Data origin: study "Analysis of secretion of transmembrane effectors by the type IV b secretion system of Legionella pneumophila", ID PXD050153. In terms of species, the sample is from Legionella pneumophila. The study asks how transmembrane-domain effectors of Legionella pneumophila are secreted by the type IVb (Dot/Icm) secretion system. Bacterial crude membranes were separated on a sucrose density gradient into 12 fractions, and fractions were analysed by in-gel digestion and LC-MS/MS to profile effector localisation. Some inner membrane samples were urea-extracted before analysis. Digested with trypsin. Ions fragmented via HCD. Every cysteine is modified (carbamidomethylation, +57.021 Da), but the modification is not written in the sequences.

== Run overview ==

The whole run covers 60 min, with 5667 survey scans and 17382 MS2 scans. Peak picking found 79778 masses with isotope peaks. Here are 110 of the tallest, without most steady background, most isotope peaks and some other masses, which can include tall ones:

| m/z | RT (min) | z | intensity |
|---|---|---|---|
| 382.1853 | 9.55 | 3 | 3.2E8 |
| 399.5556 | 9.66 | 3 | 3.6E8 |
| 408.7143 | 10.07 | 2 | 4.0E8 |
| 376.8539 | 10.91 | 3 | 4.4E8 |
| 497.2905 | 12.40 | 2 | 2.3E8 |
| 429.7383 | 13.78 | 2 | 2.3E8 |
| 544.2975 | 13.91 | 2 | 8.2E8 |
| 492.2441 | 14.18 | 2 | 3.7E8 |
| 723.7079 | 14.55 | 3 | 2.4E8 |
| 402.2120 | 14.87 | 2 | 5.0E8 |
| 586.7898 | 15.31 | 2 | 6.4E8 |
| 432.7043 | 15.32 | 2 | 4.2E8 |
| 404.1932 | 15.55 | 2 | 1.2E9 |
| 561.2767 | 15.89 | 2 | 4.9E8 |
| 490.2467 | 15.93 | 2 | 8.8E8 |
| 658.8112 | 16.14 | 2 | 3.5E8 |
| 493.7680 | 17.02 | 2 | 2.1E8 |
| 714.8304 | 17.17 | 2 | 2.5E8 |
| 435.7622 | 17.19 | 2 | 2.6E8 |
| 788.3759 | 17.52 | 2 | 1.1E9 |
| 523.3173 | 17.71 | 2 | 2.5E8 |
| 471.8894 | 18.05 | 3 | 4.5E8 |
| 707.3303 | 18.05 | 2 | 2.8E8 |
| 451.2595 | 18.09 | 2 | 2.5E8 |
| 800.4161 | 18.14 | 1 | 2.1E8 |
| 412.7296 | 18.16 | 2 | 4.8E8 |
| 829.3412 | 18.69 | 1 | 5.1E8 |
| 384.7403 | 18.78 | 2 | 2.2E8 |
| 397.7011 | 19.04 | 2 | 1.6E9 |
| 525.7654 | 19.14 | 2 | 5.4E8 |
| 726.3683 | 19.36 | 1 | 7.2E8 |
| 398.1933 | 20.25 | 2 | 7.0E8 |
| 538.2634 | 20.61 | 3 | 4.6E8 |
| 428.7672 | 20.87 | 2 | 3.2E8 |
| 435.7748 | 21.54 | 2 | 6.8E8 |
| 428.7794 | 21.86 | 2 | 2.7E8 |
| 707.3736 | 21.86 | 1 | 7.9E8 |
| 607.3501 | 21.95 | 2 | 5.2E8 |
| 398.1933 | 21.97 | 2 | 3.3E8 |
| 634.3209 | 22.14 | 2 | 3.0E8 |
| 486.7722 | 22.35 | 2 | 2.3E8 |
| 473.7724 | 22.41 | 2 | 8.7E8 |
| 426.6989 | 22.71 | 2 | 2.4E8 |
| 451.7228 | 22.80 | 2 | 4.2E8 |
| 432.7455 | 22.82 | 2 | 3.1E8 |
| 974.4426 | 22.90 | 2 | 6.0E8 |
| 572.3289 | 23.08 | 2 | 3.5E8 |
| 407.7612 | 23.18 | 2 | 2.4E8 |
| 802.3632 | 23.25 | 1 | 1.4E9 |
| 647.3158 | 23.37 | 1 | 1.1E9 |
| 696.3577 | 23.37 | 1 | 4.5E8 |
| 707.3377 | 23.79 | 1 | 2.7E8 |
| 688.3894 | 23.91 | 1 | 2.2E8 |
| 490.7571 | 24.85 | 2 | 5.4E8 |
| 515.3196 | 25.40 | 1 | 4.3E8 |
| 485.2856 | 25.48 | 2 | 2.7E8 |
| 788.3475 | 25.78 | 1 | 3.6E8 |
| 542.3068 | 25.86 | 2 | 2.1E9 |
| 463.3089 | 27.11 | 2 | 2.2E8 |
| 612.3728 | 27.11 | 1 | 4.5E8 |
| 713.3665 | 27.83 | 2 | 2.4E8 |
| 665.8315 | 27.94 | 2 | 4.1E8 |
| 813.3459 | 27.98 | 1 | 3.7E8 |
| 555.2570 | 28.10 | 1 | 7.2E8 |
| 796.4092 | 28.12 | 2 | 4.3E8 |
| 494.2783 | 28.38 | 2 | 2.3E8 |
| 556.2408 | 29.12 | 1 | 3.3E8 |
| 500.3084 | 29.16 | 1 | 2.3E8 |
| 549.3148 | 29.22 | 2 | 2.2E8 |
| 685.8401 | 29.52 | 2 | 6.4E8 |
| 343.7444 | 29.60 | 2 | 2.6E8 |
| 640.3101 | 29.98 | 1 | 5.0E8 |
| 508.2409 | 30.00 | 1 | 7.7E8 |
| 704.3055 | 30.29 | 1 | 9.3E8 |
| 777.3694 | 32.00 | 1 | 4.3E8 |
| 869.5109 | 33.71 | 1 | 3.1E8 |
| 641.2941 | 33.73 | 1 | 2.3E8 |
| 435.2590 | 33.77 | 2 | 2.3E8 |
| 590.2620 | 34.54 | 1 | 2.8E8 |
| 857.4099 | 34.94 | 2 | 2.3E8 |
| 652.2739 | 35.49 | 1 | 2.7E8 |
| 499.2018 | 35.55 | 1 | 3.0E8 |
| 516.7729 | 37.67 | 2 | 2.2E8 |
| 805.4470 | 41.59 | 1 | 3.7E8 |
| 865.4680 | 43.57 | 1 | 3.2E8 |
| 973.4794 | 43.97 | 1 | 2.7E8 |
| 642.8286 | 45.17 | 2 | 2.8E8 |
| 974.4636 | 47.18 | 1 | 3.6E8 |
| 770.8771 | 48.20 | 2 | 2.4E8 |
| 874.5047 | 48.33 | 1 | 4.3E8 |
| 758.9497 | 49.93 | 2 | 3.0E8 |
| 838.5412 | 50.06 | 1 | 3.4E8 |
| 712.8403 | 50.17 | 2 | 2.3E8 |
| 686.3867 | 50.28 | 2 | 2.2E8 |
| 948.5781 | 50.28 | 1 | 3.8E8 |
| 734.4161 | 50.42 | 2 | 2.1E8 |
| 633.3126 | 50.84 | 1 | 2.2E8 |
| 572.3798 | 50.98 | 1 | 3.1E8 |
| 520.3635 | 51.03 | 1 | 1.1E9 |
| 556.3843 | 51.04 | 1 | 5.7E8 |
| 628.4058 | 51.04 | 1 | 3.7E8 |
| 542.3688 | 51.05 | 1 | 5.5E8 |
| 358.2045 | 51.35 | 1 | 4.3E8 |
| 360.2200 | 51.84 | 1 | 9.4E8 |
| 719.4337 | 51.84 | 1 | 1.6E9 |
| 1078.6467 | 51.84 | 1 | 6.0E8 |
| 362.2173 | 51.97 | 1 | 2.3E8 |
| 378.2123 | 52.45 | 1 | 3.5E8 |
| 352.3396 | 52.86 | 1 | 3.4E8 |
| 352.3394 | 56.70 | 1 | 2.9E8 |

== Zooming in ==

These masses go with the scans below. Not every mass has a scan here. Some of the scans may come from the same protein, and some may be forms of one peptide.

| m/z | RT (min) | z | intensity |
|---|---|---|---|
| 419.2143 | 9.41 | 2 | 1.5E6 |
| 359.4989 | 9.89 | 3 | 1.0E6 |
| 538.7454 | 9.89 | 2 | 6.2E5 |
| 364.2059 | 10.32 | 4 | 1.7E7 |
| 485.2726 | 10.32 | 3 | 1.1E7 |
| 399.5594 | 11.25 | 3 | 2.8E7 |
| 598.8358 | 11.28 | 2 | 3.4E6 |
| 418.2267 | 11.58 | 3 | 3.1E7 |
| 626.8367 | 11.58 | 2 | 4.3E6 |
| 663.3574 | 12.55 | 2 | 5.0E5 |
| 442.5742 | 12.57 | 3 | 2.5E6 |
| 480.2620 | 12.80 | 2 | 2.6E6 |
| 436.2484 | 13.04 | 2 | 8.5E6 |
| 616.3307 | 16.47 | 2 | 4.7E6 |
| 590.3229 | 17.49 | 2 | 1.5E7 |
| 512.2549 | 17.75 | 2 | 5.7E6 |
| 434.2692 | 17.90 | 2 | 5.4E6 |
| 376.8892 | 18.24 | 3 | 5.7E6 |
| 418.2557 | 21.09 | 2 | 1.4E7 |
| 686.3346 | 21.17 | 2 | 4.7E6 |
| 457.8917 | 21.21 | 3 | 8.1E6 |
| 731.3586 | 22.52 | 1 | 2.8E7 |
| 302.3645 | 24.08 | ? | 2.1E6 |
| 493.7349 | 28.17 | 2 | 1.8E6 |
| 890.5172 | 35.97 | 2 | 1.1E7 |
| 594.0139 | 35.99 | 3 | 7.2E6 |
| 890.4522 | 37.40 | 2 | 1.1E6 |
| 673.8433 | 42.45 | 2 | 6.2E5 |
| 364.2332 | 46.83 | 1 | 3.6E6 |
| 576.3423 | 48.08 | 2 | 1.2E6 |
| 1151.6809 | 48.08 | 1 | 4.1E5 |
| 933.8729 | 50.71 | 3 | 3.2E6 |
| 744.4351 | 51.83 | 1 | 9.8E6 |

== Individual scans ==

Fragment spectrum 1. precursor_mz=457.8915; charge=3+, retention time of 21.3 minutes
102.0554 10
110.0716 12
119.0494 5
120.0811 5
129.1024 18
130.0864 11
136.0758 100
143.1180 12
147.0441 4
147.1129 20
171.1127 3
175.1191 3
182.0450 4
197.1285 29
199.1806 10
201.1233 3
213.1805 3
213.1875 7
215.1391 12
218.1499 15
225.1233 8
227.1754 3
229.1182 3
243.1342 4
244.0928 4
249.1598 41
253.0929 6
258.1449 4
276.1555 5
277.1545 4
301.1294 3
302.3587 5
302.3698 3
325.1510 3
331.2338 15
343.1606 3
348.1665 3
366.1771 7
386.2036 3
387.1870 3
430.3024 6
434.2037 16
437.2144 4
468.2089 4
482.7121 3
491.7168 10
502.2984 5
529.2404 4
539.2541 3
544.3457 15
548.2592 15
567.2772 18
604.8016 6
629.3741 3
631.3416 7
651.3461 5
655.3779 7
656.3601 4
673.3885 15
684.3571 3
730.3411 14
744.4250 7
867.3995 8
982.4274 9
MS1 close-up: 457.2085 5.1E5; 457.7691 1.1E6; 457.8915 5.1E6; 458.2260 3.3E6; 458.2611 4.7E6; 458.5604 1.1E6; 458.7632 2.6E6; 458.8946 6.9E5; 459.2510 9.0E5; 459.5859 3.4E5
Peptide: YIIDHYYQEK - 0.99
Fragment ions: 147.11 = y1, 276.16 = y2, 567.28 = y4, 730.34 = y5, 867.40 = y6, 434.20 = y6++, 982.43 = y7, 491.72 = y7++, 548.26 = y8++, 604.80 = y9++, 277.15 = b2, 129.10 = y1-H2O, 130.09 = y1-NH3, 258.14 = y2-H2O, 386.20 = y3-H2O, 387.19 = y3-NH3, 482.71 = y7-H2O++, 539.25 = y8-H2O++, 249.16 = a2, 199.18 = internal II-CO, 201.12 = internal ID-CO, 227.18 = internal II, 229.12 = internal ID, 253.09 = internal DH, 301.13 = internal HY, 366.18 = internal IDH, 529.24 = internal IDHY, 102.06 = imm(E), 110.07 = imm(H), 136.08 = imm(Y)

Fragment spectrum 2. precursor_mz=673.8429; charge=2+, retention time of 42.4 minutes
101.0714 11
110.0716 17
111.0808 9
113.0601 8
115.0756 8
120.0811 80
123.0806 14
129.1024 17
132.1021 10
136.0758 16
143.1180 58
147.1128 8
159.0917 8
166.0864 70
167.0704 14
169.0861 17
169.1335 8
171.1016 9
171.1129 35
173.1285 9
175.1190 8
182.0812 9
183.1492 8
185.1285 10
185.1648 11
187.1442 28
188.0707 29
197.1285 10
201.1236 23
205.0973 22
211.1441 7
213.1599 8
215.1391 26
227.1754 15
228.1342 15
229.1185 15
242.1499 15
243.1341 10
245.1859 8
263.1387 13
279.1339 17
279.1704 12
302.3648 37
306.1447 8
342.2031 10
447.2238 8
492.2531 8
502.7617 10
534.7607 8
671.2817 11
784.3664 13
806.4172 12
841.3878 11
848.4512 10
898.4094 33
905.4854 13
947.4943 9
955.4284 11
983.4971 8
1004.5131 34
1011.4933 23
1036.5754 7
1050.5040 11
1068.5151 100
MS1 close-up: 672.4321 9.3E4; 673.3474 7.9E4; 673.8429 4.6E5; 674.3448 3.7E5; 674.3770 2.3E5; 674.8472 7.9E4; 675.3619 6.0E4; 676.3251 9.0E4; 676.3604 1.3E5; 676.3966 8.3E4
Peptide: GEVHTM(+15.99)LGGLGIF - 0.99
Fragment ions: 166.09 = y1, 279.17 = y2, 671.28 = b6, 784.37 = b7, 841.39 = b8, 898.41 = b9, 1011.49 = b10, 1068.52 = b11, 534.76 = b11++, 947.49 = b10-CH4SO, 1004.51 = b11-CH4SO, 1050.50 = b11-H2O, 983.50 = a10, 228.13 = internal LGG, 110.07 = imm(H), 120.08 = imm(F)

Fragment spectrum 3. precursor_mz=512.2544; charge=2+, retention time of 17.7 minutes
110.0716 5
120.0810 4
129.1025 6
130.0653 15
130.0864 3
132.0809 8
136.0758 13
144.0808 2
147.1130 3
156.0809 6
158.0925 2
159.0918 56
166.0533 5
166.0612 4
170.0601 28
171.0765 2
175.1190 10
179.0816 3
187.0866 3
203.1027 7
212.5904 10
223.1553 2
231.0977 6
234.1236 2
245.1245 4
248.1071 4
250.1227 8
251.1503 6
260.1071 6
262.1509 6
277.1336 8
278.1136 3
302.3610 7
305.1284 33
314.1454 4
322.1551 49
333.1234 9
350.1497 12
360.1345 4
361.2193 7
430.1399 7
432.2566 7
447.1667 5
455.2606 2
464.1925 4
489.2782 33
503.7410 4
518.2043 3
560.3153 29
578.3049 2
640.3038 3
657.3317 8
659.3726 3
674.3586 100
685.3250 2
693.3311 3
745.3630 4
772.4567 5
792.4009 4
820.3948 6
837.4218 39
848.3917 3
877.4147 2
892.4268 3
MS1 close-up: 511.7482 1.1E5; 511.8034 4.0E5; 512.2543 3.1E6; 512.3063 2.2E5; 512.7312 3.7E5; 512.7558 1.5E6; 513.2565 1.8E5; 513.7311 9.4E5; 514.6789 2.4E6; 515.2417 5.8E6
Peptide: WYNAGAVSR - 0.99
Fragment ions: 175.12 = y1, 262.15 = y2, 361.22 = y3, 432.26 = y4, 489.28 = y5, 560.32 = y6, 674.36 = y7, 837.42 = y8, 350.15 = b2, 464.19 = b3, 158.09 = y1-NH3, 245.12 = y2-NH3, 657.33 = y7-NH3, 820.39 = y8-NH3, 447.17 = b3-NH3, 518.20 = b4-NH3, 322.16 = a2, 503.74 = parent-NH3++, 278.11 = internal YN, 314.15 = internal NAGA, 136.08 = imm(Y), 159.09 = imm(W)

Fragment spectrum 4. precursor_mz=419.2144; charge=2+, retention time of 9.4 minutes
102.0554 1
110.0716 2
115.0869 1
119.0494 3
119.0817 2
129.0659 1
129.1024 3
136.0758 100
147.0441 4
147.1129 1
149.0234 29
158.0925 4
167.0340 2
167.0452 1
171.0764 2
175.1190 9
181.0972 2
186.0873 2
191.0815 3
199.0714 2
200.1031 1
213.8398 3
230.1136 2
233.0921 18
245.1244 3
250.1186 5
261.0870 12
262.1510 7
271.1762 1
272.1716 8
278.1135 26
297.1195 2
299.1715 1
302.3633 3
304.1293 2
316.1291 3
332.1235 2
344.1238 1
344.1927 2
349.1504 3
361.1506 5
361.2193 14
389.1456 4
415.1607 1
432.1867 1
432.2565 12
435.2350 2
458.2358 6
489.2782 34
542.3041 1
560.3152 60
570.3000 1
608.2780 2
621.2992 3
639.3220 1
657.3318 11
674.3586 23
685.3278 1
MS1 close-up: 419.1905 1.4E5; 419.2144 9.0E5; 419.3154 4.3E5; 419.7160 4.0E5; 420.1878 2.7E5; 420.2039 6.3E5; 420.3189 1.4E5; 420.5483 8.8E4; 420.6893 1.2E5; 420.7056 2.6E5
Relative to scan 3, this peptide measures about 186.08 Da lighter. The peaks in common include that scan's y1, y2, y3, y4, y5, y6 and y7. Shifted by that mass: scan 3's b3 to 278.11 (b2 here).
Peptide: YNAGAVSR - 0.99
Fragment ions: 175.12 = y1, 262.15 = y2, 361.22 = y3, 432.26 = y4, 489.28 = y5, 560.32 = y6, 674.36 = y7, 278.11 = b2, 349.15 = b3, 158.09 = y1-NH3, 245.12 = y2-NH3, 344.19 = y3-NH3, 542.30 = y6-H2O, 657.33 = y7-NH3, 261.09 = b2-NH3, 332.12 = b3-NH3, 389.15 = b4-NH3, 250.12 = a2, 129.07 = internal AG, 186.09 = internal NA, 200.10 = internal AGA, 299.17 = internal AGAV, 136.08 = imm(Y)

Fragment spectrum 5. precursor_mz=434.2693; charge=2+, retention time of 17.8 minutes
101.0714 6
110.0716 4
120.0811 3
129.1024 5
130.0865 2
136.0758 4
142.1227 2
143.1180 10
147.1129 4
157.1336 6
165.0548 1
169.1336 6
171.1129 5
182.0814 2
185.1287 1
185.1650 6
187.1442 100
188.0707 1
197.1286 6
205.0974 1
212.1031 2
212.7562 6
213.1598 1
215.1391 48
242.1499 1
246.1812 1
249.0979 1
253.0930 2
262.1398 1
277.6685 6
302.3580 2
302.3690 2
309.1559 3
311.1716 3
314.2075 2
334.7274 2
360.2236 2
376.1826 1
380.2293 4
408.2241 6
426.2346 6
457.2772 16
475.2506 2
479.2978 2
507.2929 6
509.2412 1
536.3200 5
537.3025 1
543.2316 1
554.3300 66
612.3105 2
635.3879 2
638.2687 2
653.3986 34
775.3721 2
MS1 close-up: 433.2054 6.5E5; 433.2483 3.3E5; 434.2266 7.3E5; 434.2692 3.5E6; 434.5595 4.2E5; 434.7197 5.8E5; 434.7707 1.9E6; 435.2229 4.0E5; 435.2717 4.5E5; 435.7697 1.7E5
Peptide: TIVPPNVK - 0.99
Fragment ions: 147.11 = y1, 246.18 = y2, 360.22 = y3, 457.28 = y4, 554.33 = y5, 277.67 = y5++, 653.40 = y6, 215.14 = b2, 314.21 = b3, 129.10 = y1-H2O, 130.09 = y1-NH3, 537.30 = y5-NH3, 197.13 = b2-H2O, 187.14 = a2, 185.17 = internal IV-CO, 212.10 = internal PN, 213.16 = internal IV, 309.16 = internal PPN, 311.17 = internal PNV, 408.22 = internal VPPN

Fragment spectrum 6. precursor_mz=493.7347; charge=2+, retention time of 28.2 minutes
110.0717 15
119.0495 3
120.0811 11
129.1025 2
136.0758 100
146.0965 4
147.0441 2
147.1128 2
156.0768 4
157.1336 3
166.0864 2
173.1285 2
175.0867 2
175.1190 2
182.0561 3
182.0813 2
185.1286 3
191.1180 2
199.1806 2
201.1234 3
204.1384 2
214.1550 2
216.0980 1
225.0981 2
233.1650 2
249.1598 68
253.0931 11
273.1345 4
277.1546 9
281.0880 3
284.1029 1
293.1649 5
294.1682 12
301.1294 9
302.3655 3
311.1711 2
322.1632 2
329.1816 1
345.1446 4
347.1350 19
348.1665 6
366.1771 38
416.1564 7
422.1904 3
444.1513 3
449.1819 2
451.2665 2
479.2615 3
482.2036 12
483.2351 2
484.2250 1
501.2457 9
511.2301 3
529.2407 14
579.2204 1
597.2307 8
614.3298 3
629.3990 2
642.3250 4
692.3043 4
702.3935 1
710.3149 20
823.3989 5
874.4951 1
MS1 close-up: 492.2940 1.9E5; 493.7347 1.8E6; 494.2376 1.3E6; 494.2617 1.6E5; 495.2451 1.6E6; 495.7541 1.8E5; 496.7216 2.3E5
Relative to scan 1, the neutral mass is about 385.20 Da lighter. Shared peaks include that scan's b2. Moved by the same mass: scan 1's y4 to 182.08 (y1 here), y5 to 345.14 (y2 here), y6 to 482.20 (y3 here), y7 to 597.23 (y4 here).
Peptide: YIIDHYY - 0.99
Fragment ions: 182.08 = y1, 345.14 = y2, 482.20 = y3, 597.23 = y4, 710.31 = y5, 823.40 = y6, 277.15 = b2, 642.33 = b5, 579.22 = y4-H2O, 692.30 = y5-H2O, 249.16 = a2, 614.33 = a5, 225.10 = internal DH-CO, 253.09 = internal DH, 273.13 = internal HY-CO, 301.13 = internal HY, 366.18 = internal IDH, 416.16 = internal DHY, 479.26 = internal IIDH, 529.24 = internal IDHY, 110.07 = imm(H), 136.08 = imm(Y)

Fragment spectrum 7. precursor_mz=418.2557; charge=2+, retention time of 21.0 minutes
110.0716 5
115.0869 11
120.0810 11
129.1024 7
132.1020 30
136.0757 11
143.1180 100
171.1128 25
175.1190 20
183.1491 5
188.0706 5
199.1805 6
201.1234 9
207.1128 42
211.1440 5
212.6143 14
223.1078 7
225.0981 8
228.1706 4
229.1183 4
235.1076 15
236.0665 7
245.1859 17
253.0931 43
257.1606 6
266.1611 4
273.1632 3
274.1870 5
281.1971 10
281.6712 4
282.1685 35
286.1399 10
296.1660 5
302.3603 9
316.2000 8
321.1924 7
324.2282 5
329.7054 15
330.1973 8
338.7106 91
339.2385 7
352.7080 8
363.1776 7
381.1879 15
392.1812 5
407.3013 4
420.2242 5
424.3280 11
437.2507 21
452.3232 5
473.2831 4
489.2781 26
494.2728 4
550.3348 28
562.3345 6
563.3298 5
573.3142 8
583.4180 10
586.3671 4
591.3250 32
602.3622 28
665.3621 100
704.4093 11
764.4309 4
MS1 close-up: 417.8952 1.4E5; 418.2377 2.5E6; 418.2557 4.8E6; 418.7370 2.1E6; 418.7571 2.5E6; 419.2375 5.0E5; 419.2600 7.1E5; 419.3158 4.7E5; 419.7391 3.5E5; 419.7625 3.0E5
Peptide: DHKPIIL - 0.85
Fragment ions: 132.10 = y1, 245.19 = y2, 583.42 = y5, 253.09 = b2, 381.19 = b3, 591.33 = b5, 296.17 = b5++, 704.41 = b6, 352.71 = b6++, 363.18 = b3-H2O, 573.31 = b5-H2O, 225.10 = a2, 563.33 = a5, 110.07 = imm(H)

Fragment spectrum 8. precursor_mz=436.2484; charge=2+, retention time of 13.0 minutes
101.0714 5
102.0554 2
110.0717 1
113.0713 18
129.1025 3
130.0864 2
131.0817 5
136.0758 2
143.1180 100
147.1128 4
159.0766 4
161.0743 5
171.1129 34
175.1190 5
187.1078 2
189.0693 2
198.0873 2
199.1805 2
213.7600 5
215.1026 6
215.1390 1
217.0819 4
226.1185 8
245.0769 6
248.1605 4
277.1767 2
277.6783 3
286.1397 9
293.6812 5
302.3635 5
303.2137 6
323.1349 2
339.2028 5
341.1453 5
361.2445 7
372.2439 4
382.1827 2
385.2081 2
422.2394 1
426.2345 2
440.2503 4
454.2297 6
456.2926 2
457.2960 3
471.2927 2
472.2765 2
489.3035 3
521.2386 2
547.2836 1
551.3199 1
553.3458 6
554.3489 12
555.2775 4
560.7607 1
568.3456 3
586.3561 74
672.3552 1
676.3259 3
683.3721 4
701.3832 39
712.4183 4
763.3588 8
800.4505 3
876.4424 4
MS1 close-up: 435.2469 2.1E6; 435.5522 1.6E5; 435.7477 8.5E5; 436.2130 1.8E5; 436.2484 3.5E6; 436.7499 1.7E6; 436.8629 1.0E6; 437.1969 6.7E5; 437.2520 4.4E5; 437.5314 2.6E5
Peptide: AVDPQLTK - 0.99
Fragment ions: 147.11 = y1, 248.16 = y2, 361.24 = y3, 489.30 = y4, 586.36 = y5, 293.68 = y5++, 701.38 = y6, 800.45 = y7, 171.11 = b2, 286.14 = b3, 129.10 = y1-H2O, 130.09 = y1-NH3, 471.29 = y4-H2O, 472.28 = y4-NH3, 568.35 = y5-H2O, 683.37 = y6-H2O, 143.12 = a2, 187.11 = internal VD-CO, 215.10 = internal VD, 215.14 = internal LT, 226.12 = internal PQ, 339.20 = internal PQL, 341.15 = internal DPQ, 440.25 = internal PQLT, 454.23 = internal DPQL, 101.07 = imm(Q)

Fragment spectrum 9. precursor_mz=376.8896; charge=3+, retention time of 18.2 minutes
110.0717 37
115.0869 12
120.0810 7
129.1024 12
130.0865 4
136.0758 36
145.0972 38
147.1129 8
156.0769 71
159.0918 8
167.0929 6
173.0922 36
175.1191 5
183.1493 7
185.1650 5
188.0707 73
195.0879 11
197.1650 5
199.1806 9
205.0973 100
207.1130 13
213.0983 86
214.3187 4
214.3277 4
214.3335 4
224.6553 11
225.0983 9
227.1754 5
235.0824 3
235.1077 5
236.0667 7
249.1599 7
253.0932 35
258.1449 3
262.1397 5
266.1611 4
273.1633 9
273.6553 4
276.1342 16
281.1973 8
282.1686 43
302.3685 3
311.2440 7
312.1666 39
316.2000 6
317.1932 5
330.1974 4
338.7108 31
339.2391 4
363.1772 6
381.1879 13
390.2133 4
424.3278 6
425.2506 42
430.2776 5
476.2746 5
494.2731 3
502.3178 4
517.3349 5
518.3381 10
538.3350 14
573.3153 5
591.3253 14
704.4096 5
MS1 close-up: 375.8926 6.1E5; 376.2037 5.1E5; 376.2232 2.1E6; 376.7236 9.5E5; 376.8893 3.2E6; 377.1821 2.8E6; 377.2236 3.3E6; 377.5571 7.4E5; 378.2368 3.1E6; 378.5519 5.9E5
Against scan 7, this peptide measures about 293.15 Da heavier. Recurring here: that scan's b2, b3, b5 and b6. Shifted by that mass: that scan's y1 to 425.25 (y4 here), y2 to 538.34 (y5 here).
Peptide: DHKPIILVGH - 0.99
Fragment ions: 156.08 = y1, 213.10 = y2, 312.17 = y3, 425.25 = y4, 538.34 = y5, 253.09 = b2, 381.19 = b3, 591.33 = b5, 704.41 = b6, 195.09 = y2-H2O, 430.28 = y8-NH3++, 235.08 = b2-H2O, 363.18 = b3-H2O, 573.32 = b5-H2O, 225.10 = a2, 339.24 = internal KPI, 110.07 = imm(H)

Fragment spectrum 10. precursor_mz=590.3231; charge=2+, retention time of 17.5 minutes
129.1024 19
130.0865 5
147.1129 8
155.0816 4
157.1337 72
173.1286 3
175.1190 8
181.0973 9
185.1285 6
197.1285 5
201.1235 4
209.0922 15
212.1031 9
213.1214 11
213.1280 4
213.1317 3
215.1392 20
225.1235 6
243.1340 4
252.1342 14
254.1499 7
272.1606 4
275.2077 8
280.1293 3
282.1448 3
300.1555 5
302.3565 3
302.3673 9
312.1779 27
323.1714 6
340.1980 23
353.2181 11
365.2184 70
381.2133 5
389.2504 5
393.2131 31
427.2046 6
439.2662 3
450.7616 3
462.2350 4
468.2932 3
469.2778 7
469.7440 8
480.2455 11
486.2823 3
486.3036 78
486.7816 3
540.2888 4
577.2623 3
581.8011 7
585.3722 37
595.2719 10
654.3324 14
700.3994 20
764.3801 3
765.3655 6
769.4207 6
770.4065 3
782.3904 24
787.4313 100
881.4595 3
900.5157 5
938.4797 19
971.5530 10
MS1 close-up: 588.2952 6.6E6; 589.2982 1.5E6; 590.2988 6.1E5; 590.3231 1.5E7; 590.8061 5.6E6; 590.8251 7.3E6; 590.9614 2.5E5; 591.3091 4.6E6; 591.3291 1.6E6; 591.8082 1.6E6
Peptide: (-17.03)-QPAISDVPNKK - 0.99
Fragment ions: 147.11 = y1, 275.21 = y2, 389.25 = y3, 486.30 = y4, 585.37 = y5, 700.40 = y6, 787.43 = y7, 900.52 = y8, 450.76 = y8++, 971.55 = y9, 486.28 = y9++, 209.09 = b2, 280.13 = b3, 393.21 = b4, 480.25 = b5, 595.27 = b6, 129.10 = y1-H2O, 130.09 = y1-NH3, 468.29 = y4-H2O, 469.28 = y4-NH3, 769.42 = y7-H2O, 770.41 = y7-NH3, 462.24 = b5-H2O, 577.26 = b6-H2O, 181.10 = a2, 252.13 = a3, 365.22 = a4, 157.13 = internal AI-CO, 173.13 = internal IS-CO, 185.13 = internal AI, 197.13 = internal VP, 201.12 = internal IS, 212.10 = internal PN, 254.15 = internal AIS-H2O, 272.16 = internal AIS, 340.20 = internal PNK, 439.27 = internal VPNK, 486.78 = y9++ isotope

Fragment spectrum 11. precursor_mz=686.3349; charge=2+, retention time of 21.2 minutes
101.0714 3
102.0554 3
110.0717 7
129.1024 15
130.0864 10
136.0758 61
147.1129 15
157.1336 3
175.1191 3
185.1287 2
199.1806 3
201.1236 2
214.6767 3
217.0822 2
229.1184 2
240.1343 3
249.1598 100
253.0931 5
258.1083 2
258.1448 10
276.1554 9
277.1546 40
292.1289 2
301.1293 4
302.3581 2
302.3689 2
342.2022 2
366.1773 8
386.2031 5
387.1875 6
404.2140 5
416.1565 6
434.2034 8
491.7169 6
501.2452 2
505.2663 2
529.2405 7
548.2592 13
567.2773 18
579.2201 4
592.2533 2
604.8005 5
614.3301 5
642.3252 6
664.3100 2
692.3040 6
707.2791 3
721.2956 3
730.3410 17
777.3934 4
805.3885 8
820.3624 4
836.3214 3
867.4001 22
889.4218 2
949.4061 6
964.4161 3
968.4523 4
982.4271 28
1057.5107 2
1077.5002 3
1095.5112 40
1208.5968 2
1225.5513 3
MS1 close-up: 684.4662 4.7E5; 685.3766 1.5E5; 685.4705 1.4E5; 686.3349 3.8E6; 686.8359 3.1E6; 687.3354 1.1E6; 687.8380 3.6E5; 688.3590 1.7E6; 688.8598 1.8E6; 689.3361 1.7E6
Same neutral mass as scan 1, at another charge and at about the same time. Recurring here: scan 1's y4, y5, y6, y6++, y7, y7++, y8++ and y9++.
Peptide: YIIDHYYQEK - 0.99
Fragment ions: 147.11 = y1, 276.16 = y2, 404.21 = y3, 567.28 = y4, 730.34 = y5, 867.40 = y6, 434.20 = y6++, 982.43 = y7, 491.72 = y7++, 1095.51 = y8, 548.26 = y8++, 1208.60 = y9, 604.80 = y9++, 277.15 = b2, 505.27 = b4, 642.33 = b5, 805.39 = b6, 968.45 = b7, 1225.55 = b9, 129.10 = y1-H2O, 130.09 = y1-NH3, 258.14 = y2-H2O, 386.20 = y3-H2O, 387.19 = y3-NH3, 964.42 = y7-H2O, 1077.50 = y8-H2O, 249.16 = a2, 614.33 = a5, 777.39 = a6, 201.12 = internal ID-CO, 229.12 = internal ID, 253.09 = internal DH, 258.11 = internal QE, 292.13 = internal YQ, 301.13 = internal HY, 342.20 = internal IID, 366.18 = internal IDH, 416.16 = internal DHY, 529.24 = internal IDHY, 579.22 = internal DHYY, 592.25 = internal HYYQ, 101.07 = imm(Q), 102.06 = imm(E), 110.07 = imm(H), 136.08 = imm(Y)

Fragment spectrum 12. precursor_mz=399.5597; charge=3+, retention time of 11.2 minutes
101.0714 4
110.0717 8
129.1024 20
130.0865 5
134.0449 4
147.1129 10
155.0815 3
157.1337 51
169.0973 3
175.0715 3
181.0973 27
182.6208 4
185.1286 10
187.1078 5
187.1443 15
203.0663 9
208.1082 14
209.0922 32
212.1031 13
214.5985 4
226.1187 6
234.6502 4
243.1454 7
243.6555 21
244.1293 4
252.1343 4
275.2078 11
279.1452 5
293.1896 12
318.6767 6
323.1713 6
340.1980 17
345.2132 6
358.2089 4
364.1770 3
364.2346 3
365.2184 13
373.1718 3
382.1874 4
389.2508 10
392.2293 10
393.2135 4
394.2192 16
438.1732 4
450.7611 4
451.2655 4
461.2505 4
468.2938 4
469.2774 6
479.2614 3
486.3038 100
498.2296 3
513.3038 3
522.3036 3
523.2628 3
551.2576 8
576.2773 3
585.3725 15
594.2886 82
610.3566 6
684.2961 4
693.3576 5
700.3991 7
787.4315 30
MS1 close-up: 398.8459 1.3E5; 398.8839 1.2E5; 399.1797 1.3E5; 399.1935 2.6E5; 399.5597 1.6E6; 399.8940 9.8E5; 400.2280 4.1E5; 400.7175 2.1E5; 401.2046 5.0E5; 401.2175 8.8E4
Against scan 10, the neutral mass is about 17.03 Da heavier. Recurring here: scan 10's y1, y2, y3, y4, y5, y6, y7 and y8++. Moved by the same mass: that scan's b2 to 226.12.
Peptide: QPAISDVPNKK - 0.99
Fragment ions: 147.11 = y1, 275.21 = y2, 389.25 = y3, 486.30 = y4, 243.66 = y4++, 585.37 = y5, 293.19 = y5++, 700.40 = y6, 787.43 = y7, 394.22 = y7++, 450.76 = y8++, 226.12 = b2, 129.10 = y1-H2O, 130.09 = y1-NH3, 468.29 = y4-H2O, 469.28 = y4-NH3, 208.11 = b2-H2O, 209.09 = b2-NH3, 279.15 = b3-H2O, 392.23 = b4-H2O, 393.21 = b4-NH3, 479.26 = b5-H2O, 594.29 = b6-H2O, 693.36 = b7-H2O, 101.07 = a1, 157.13 = internal AI-CO, 169.10 = internal PA, 175.07 = internal SD-CO, 185.13 = internal AI, 203.07 = internal SD, 212.10 = internal PN, 243.15 = internal NK, 340.20 = internal PNK, 451.27 = y8++ isotope

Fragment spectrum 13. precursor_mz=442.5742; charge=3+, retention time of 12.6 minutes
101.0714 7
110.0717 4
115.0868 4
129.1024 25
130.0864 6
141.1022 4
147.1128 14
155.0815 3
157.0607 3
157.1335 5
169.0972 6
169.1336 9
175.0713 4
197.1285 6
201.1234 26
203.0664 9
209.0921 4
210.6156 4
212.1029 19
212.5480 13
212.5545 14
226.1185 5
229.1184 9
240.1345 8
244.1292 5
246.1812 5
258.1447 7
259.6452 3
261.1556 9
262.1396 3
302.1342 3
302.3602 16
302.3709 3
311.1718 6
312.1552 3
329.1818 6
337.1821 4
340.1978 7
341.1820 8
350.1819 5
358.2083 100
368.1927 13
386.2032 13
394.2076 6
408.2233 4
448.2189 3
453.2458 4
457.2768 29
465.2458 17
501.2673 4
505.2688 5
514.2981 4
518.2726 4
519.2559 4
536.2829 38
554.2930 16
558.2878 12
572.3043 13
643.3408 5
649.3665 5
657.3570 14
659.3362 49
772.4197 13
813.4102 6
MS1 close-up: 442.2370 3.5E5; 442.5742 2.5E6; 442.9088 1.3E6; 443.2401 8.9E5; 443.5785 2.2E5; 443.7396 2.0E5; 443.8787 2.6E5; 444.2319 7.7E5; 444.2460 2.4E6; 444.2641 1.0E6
Peptide: EKQPAISDVPNK - 0.99
Fragment ions: 147.11 = y1, 261.16 = y2, 358.21 = y3, 457.28 = y4, 572.30 = y5, 659.34 = y6, 772.42 = y7, 258.14 = b2, 386.20 = b3, 554.29 = b5, 129.10 = y1-H2O, 130.09 = y1-NH3, 244.13 = y2-NH3, 340.20 = y3-H2O, 341.18 = y3-NH3, 240.13 = b2-H2O, 368.19 = b3-H2O, 465.25 = b4-H2O, 536.28 = b5-H2O, 649.37 = b6-H2O, 141.10 = internal PA-CO, 169.10 = internal PA, 169.13 = internal VP-CO, 175.07 = internal SD-CO, 197.13 = internal VP, 201.12 = internal IS, 203.07 = internal SD, 212.10 = internal PN, 226.12 = internal QP, 302.13 = internal SDV, 311.17 = internal VPN, 312.16 = internal DVP, 101.07 = imm(Q)

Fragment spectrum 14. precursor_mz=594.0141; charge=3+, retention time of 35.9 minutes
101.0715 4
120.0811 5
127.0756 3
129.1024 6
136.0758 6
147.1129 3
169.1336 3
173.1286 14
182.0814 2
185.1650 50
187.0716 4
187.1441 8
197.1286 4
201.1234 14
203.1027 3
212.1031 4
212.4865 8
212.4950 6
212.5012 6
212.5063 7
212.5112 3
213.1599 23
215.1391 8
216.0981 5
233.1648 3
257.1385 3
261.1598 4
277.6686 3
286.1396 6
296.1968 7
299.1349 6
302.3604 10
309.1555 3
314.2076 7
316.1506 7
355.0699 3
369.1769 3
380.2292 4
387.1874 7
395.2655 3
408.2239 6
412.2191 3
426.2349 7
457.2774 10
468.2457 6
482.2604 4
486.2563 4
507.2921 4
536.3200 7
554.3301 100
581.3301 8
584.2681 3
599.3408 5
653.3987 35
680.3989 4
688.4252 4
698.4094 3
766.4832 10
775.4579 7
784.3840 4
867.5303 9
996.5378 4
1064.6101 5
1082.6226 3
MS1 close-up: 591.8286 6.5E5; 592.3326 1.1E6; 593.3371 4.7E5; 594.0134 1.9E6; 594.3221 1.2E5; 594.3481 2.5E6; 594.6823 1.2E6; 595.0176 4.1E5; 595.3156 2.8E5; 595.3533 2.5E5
Relative to scan 5, this peptide measures about 912.50 Da heavier. Shared peaks include scan 5's y1, y4, y5, y5++ and y6.
Peptide: LVTVDAVSQTIVPPNVK - 0.99
Fragment ions: 147.11 = y1, 457.28 = y4, 554.33 = y5, 277.67 = y5++, 653.40 = y6, 766.48 = y7, 867.53 = y8, 1082.62 = y10, 213.16 = b2, 314.21 = b3, 599.34 = b6, 698.41 = b7, 129.10 = y1-H2O, 1064.61 = y10-H2O, 296.20 = b3-H2O, 395.27 = b4-H2O, 581.33 = b6-H2O, 680.40 = b7-H2O, 996.54 = b10-H2O, 185.17 = a2, 169.13 = internal VP-CO, 173.13 = internal VT-CO, 187.07 = internal DA, 187.14 = internal TI-CO, 197.13 = internal VP, 201.12 = internal VT, 212.10 = internal PN, 215.14 = internal TI, 216.10 = internal SQ, 286.14 = internal VDA, 309.16 = internal PPN, 316.15 = internal TVD, 387.19 = internal TVDA, 408.22 = internal VPPN, 101.07 = imm(Q)

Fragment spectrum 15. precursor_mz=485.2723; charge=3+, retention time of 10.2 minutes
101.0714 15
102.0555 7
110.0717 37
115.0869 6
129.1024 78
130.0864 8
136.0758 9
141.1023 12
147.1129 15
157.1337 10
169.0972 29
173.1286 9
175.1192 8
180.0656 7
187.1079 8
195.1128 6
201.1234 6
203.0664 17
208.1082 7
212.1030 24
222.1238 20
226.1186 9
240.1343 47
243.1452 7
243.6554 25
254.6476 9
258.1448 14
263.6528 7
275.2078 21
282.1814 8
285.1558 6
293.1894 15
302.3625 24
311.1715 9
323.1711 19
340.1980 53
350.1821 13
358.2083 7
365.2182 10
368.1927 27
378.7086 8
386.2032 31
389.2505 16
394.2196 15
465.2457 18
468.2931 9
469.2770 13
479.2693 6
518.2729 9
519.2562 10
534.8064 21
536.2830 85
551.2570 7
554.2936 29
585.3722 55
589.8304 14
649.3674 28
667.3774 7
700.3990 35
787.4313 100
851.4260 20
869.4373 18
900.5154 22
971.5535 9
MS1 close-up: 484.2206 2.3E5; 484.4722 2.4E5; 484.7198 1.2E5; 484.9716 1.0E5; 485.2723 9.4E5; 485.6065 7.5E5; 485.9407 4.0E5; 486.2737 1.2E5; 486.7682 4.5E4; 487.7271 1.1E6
Against scan 13, this peptide measures about 128.09 Da heavier. The peaks in common include scan 13's b2, b3, b5 and y1. Moved by the same mass: that scan's y2 to 389.25 (y3 here), y4 to 585.37 (y5 here), y5 to 700.40 (y6 here), y6 to 787.43 (y7 here), y7 to 900.52 (y8 here).
Peptide: EKQPAISDVPNKK - 0.99
Fragment ions: 147.11 = y1, 275.21 = y2, 389.25 = y3, 243.66 = y4++, 585.37 = y5, 293.19 = y5++, 700.40 = y6, 787.43 = y7, 394.22 = y7++, 900.52 = y8, 971.55 = y9, 534.81 = y10++, 258.14 = b2, 386.20 = b3, 554.29 = b5, 667.38 = b6, 869.44 = b8, 129.10 = y1-H2O, 130.09 = y1-NH3, 468.29 = y4-H2O, 469.28 = y4-NH3, 589.83 = y11-H2O++, 240.13 = b2-H2O, 368.19 = b3-H2O, 465.25 = b4-H2O, 536.28 = b5-H2O, 649.37 = b6-H2O, 851.43 = b8-H2O, 102.06 = a1, 358.21 = a3, 479.27 = parent-H2O+++, 141.10 = internal PA-CO, 169.10 = internal PA, 173.13 = internal IS-CO, 201.12 = internal IS, 203.07 = internal SD, 212.10 = internal PN, 226.12 = internal QP, 243.15 = internal NK, 282.18 = internal PAI, 311.17 = internal VPN, 340.20 = internal PNK, 101.07 = imm(Q)

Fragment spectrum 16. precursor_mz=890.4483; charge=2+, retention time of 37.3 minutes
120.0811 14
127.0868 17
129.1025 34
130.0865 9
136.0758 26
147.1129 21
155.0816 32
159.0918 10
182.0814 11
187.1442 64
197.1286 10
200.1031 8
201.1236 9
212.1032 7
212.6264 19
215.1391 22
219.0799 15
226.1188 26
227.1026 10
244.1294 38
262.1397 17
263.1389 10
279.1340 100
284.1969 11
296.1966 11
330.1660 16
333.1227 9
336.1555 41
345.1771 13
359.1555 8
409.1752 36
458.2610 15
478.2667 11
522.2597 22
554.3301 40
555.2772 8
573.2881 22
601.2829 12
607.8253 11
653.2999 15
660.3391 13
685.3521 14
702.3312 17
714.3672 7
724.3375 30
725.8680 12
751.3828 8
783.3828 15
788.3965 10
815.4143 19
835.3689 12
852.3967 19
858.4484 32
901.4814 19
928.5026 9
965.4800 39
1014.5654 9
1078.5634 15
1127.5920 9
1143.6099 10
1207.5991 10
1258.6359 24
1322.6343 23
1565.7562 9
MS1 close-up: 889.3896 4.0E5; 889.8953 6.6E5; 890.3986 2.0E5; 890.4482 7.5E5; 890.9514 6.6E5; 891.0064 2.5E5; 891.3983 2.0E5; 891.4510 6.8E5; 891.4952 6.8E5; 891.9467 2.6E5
Peptide: TIDKDEILQAMIM(+15.99)DK - 0.99
Fragment ions: 147.11 = y1, 262.14 = y2, 409.18 = y3, 522.26 = y4, 653.30 = y5, 724.34 = y6, 852.40 = y7, 965.48 = y8, 1078.56 = y9, 1207.60 = y10, 1322.63 = y11, 725.87 = y12++, 1565.76 = y13, 783.38 = y13++, 215.14 = b2, 330.17 = b3, 458.26 = b4, 573.29 = b5, 702.33 = b6, 815.41 = b7, 928.50 = b8, 1127.59 = b10, 1258.64 = b11, 129.10 = y1-H2O, 130.09 = y1-NH3, 244.13 = y2-H2O, 345.18 = y3-CH4SO, 660.34 = y6-CH4SO, 788.40 = y7-CH4SO, 835.37 = y7-NH3, 901.48 = y8-CH4SO, 1014.57 = y9-CH4SO, 1143.61 = y10-CH4SO, 751.38 = y13-CH4SO++, 197.13 = b2-H2O, 555.28 = b5-H2O, 187.14 = a2, 858.45 = parent-CH4SO++, 200.10 = internal QA, 359.16 = internal DKD

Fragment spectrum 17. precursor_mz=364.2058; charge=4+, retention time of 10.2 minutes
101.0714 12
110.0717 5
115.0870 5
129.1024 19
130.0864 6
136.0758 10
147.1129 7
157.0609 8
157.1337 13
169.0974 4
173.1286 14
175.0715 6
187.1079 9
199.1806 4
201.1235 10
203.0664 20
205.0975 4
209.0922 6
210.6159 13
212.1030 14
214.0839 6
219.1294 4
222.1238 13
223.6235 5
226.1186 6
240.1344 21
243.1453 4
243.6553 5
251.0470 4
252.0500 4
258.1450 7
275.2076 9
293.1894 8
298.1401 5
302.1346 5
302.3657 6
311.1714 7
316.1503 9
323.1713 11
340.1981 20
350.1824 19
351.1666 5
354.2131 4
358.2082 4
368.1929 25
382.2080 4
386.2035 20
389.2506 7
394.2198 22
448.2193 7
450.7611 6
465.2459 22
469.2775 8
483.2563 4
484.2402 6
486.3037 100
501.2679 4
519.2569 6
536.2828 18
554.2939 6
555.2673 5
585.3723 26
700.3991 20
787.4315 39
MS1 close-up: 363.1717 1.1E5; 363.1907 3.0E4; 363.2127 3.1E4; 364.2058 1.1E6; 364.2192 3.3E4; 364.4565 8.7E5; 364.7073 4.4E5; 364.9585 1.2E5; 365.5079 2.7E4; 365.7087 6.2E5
Same neutral mass as scan 15, in a different charge state and at about the same time. Recurring here: that scan's y2, y3, y4++, y5, y5++, y6, y7 and y7++.
Peptide: EKQPAISDVPNKK - 0.99
Fragment ions: 147.11 = y1, 275.21 = y2, 389.25 = y3, 486.30 = y4, 243.66 = y4++, 585.37 = y5, 293.19 = y5++, 700.40 = y6, 787.43 = y7, 394.22 = y7++, 450.76 = y8++, 258.15 = b2, 386.20 = b3, 483.26 = b4, 554.29 = b5, 129.10 = y1-H2O, 130.09 = y1-NH3, 469.28 = y4-NH3, 240.13 = b2-H2O, 368.19 = b3-H2O, 465.25 = b4-H2O, 536.28 = b5-H2O, 358.21 = a3, 169.10 = internal PA, 173.13 = internal IS-CO, 175.07 = internal SD-CO, 201.12 = internal IS, 203.07 = internal SD, 212.10 = internal PN, 226.12 = internal QP, 243.15 = internal NK, 298.14 = internal ISD-H2O, 302.13 = internal SDV, 311.17 = internal VPN, 316.15 = internal ISD, 340.20 = internal PNK, 354.21 = internal KQP, 484.24 = internal PAISD, 101.07 = imm(Q)

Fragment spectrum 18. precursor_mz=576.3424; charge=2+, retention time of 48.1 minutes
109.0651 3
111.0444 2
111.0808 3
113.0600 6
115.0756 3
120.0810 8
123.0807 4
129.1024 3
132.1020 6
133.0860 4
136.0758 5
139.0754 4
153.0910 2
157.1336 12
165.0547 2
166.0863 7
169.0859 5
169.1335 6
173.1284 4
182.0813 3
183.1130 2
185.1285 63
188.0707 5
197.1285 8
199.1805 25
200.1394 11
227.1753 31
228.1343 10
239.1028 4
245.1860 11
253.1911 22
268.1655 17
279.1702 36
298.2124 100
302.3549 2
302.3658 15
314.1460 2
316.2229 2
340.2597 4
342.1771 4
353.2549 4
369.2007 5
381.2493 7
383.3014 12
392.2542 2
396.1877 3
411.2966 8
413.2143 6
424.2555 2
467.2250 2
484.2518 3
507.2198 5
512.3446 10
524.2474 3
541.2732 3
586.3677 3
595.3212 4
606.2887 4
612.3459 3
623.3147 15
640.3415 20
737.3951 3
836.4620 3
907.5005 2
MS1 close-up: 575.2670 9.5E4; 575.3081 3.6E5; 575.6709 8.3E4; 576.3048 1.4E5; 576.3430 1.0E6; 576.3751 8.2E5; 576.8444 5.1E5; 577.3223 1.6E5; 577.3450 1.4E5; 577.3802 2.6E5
Peptide: NLNAAGVPVALL - 0.99
Fragment ions: 132.10 = y1, 245.19 = y2, 316.22 = y3, 512.34 = y5, 228.13 = b2, 342.18 = b3, 413.21 = b4, 484.25 = b5, 541.27 = b6, 640.34 = b7, 737.40 = b8, 836.46 = b9, 907.50 = b10, 227.18 = y2-H2O, 298.21 = y3-H2O, 396.19 = b4-NH3, 467.23 = b5-NH3, 524.25 = b6-NH3, 623.31 = b7-NH3, 200.14 = a2, 612.35 = a7

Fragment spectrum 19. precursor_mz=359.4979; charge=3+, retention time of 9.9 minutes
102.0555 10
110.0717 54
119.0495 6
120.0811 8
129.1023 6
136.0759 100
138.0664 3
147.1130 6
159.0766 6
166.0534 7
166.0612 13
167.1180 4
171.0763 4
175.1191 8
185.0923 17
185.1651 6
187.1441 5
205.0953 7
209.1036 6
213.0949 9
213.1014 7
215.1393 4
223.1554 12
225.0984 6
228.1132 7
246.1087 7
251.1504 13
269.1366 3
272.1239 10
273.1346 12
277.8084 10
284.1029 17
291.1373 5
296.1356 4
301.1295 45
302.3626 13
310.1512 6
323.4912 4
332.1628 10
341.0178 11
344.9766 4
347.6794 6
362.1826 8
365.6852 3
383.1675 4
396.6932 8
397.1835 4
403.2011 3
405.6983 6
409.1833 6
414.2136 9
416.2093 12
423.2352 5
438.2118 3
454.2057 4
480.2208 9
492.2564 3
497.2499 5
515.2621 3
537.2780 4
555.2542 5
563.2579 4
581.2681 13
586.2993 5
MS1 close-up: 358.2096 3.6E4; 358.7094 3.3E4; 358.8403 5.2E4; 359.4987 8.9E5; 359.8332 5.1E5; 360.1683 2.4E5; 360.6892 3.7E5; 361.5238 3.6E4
Peptide: YHITAHSTM(+15.99) - 0.90
Fragment ions: 166.05 = y1, 301.13 = b2, 414.21 = b3, 515.26 = b4, 586.30 = b5, 362.18 = b6++, 405.70 = b7++, 102.06 = y1-CH4SO, 497.25 = b4-H2O, 396.69 = b7-H2O++, 273.13 = a2, 187.14 = internal IT-CO, 209.10 = internal AH, 215.14 = internal IT, 223.16 = internal HI-CO, 225.10 = internal HS, 251.15 = internal HI, 296.14 = internal AHS, 310.15 = internal TAH, 397.18 = internal TAHS, 423.24 = internal HITA, 110.07 = imm(H), 136.08 = imm(Y)

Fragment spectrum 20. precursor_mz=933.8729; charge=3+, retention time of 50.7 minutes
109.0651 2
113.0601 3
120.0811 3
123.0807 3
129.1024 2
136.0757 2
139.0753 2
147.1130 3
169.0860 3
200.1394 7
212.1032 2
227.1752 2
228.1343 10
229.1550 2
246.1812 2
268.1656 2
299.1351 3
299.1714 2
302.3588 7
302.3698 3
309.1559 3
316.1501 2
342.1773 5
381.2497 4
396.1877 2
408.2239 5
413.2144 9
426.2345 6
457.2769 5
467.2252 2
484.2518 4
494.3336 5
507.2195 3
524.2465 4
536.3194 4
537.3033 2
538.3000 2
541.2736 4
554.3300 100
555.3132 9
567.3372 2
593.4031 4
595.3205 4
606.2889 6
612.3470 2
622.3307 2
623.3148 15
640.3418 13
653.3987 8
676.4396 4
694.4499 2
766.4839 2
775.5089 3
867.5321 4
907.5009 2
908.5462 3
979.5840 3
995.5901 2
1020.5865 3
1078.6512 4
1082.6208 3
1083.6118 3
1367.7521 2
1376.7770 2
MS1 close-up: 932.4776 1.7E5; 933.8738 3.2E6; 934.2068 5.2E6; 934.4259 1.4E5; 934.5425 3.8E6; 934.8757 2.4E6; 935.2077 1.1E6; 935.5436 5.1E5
Compared with scan 14, the neutral mass is about 1019.58 Da heavier. The peaks in common include scan 14's y1, y4, y5, y6, y7, y8 and y10.
Peptide: NLNAAGVPVALLVTVDAVSQTIVPPNVK - 0.99
Fragment ions: 147.11 = y1, 246.18 = y2, 457.28 = y4, 554.33 = y5, 653.40 = y6, 766.48 = y7, 867.53 = y8, 995.59 = y9, 1082.62 = y10, 1367.75 = y13, 228.13 = b2, 342.18 = b3, 413.21 = b4, 484.25 = b5, 541.27 = b6, 640.34 = b7, 907.50 = b10, 1020.59 = b11, 129.10 = y1-H2O, 229.16 = y2-NH3, 537.30 = y5-NH3, 396.19 = b4-NH3, 467.23 = b5-NH3, 524.25 = b6-NH3, 622.33 = b7-H2O, 623.31 = b7-NH3, 200.14 = a2, 612.35 = a7, 212.10 = internal PN, 227.18 = internal LL, 268.17 = internal PVA, 299.17 = internal LNA, 309.16 = internal PPN, 316.15 = internal TVD, 381.25 = internal PVAL, 408.22 = internal VPPN, 494.33 = internal PVALL, 593.40 = internal PVALLV

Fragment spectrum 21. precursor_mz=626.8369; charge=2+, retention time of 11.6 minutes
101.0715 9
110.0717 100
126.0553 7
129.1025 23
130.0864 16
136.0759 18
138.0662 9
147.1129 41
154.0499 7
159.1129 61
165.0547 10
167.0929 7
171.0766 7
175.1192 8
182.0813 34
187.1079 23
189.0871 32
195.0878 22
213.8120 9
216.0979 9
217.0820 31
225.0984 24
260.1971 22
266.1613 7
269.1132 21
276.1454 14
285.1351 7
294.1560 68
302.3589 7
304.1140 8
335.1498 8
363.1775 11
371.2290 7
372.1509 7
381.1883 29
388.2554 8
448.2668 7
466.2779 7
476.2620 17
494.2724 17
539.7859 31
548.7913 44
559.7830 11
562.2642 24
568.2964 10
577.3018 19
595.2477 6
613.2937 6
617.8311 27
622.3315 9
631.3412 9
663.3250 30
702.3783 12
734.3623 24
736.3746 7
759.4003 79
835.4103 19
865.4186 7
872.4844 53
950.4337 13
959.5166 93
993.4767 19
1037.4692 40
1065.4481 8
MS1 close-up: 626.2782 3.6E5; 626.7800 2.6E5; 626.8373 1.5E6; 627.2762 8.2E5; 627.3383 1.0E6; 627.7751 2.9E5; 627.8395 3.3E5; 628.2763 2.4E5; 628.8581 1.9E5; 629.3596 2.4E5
Peptide: VGHSLGANEQIK - 0.99
Fragment ions: 147.11 = y1, 260.20 = y2, 388.26 = y3, 631.34 = y5, 702.38 = y6, 759.40 = y7, 872.48 = y8, 959.52 = y9, 548.79 = y10++, 577.30 = y11++, 294.16 = b3, 381.19 = b4, 494.27 = b5, 622.33 = b7, 736.37 = b8, 865.42 = b9, 993.48 = b10, 130.09 = y1-NH3, 371.23 = y3-NH3, 539.79 = y10-H2O++, 568.30 = y11-H2O++, 363.18 = b4-H2O, 476.26 = b5-H2O, 129.10 = a2, 266.16 = a3, 466.28 = a5, 617.83 = parent-H2O++, 167.09 = internal GH-CO, 195.09 = internal GH, 225.10 = internal HS, 372.15 = internal NEQ, 101.07 = imm(Q), 110.07 = imm(H)

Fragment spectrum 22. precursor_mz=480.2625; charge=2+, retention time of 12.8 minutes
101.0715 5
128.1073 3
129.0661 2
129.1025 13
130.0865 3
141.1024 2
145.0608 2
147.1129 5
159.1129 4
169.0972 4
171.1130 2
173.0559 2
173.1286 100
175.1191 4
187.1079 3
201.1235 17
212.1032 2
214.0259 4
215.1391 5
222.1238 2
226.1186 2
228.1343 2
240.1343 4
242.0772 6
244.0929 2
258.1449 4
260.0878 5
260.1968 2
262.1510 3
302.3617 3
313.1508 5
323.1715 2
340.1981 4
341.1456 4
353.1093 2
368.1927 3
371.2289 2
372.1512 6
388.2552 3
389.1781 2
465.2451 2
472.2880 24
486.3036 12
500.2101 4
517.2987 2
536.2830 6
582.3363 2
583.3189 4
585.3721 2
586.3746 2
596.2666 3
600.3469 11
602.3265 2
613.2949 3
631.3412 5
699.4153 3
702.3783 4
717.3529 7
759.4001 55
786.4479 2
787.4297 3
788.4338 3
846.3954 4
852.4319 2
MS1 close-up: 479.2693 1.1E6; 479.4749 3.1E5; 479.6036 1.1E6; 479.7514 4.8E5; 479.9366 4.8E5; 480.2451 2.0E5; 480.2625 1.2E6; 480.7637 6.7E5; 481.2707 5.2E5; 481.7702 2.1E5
Against scan 21, the neutral mass is about 293.15 Da lighter. The peaks in common include scan 21's y1, y2, y3, y5, y6 and y7. Shifted by that mass: that scan's b5 to 201.12 (b2 here).
Peptide: SLGANEQIK - 0.99
Fragment ions: 147.11 = y1, 260.20 = y2, 388.26 = y3, 517.30 = y4, 631.34 = y5, 702.38 = y6, 759.40 = y7, 201.12 = b2, 258.14 = b3, 129.10 = y1-H2O, 130.09 = y1-NH3, 371.23 = y3-NH3, 240.13 = b3-H2O, 173.13 = a2, 129.07 = internal GA, 171.11 = internal LG, 244.09 = internal NE, 372.15 = internal NEQ, 101.07 = imm(Q)

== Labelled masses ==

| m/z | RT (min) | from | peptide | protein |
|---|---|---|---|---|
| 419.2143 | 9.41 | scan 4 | YNAGAVSR | Thioesterase domain-containing protein (A0AAN2UY02) |
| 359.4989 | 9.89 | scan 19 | YHITAHSTM(+15.99) | Thioesterase domain-containing protein (A0AAN2UY02) |
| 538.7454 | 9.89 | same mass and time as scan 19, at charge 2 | YHITAHSTM(+15.99) | Thioesterase domain-containing protein (A0AAN2UY02) |
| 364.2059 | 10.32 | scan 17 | EKQPAISDVPNKK | Thioesterase domain-containing protein (A0AAN2UY02) |
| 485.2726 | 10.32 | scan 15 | EKQPAISDVPNKK | Thioesterase domain-containing protein (A0AAN2UY02) |
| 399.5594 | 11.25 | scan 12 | QPAISDVPNKK | Thioesterase domain-containing protein (A0AAN2UY02) |
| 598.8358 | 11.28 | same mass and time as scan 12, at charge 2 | QPAISDVPNKK | Thioesterase domain-containing protein (A0AAN2UY02) |
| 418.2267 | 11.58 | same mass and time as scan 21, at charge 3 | VGHSLGANEQIK | Thioesterase domain-containing protein (A0AAN2UY02) |
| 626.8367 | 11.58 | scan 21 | VGHSLGANEQIK | Thioesterase domain-containing protein (A0AAN2UY02) |
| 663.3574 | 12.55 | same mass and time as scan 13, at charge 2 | EKQPAISDVPNK | Thioesterase domain-containing protein (A0AAN2UY02) |
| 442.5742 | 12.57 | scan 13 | EKQPAISDVPNK | Thioesterase domain-containing protein (A0AAN2UY02) |
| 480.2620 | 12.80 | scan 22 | SLGANEQIK | Thioesterase domain-containing protein (A0AAN2UY02) |
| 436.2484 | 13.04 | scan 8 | AVDPQLTK | Thioesterase domain-containing protein (A0AAN2UY02) |
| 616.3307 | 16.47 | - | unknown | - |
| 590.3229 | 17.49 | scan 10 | (-17.03)-QPAISDVPNKK | Thioesterase domain-containing protein (A0AAN2UY02) |
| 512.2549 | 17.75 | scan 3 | WYNAGAVSR | Thioesterase domain-containing protein (A0AAN2UY02) |
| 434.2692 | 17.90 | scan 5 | TIVPPNVK | Thioesterase domain-containing protein (A0AAN2UY02) |
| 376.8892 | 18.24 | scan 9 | DHKPIILVGH | Thioesterase domain-containing protein (A0AAN2UY02) |
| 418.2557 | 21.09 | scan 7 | DHKPIIL | Thioesterase domain-containing protein (A0AAN2UY02) |
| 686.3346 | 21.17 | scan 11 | YIIDHYYQEK | Thioesterase domain-containing protein (A0AAN2UY02) |
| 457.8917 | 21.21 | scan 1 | YIIDHYYQEK | Thioesterase domain-containing protein (A0AAN2UY02) |
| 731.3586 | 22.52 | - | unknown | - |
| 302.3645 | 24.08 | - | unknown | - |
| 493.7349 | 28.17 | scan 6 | YIIDHYY | Thioesterase domain-containing protein (A0AAN2UY02) |
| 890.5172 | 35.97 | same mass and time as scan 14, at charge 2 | LVTVDAVSQTIVPPNVK | Thioesterase domain-containing protein (A0AAN2UY02) |
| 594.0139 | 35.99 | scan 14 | LVTVDAVSQTIVPPNVK | Thioesterase domain-containing protein (A0AAN2UY02) |
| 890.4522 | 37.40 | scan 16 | TIDKDEILQAMIM(+15.99)DK | Thioesterase domain-containing protein (A0AAN2UY02) |
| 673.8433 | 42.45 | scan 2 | GEVHTM(+15.99)LGGLGIF | Thioesterase domain-containing protein (A0AAN2UY02) |
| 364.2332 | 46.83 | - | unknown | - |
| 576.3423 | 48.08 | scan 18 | NLNAAGVPVALL | Thioesterase domain-containing protein (A0AAN2UY02) |
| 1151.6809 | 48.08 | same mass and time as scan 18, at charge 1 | NLNAAGVPVALL | Thioesterase domain-containing protein (A0AAN2UY02) |
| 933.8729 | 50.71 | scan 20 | NLNAAGVPVALLVTVDAVSQTIVPPNVK | Thioesterase domain-containing protein (A0AAN2UY02) |
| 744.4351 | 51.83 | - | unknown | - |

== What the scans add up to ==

- Scans 1, 2, 3, 4, 5, 6, 7, 8, 9, 10, 11, 12, 13, 14, 15, 16, 17, 18, 19, 20, 21 and 22: 19 peptides of Thioesterase domain-containing protein (O6C86_03805, A0AAN2UY02). These scans cover residues 41-53, 64-76, 91-137, 141-168, 189-196 and 214-228 of its 241 residues.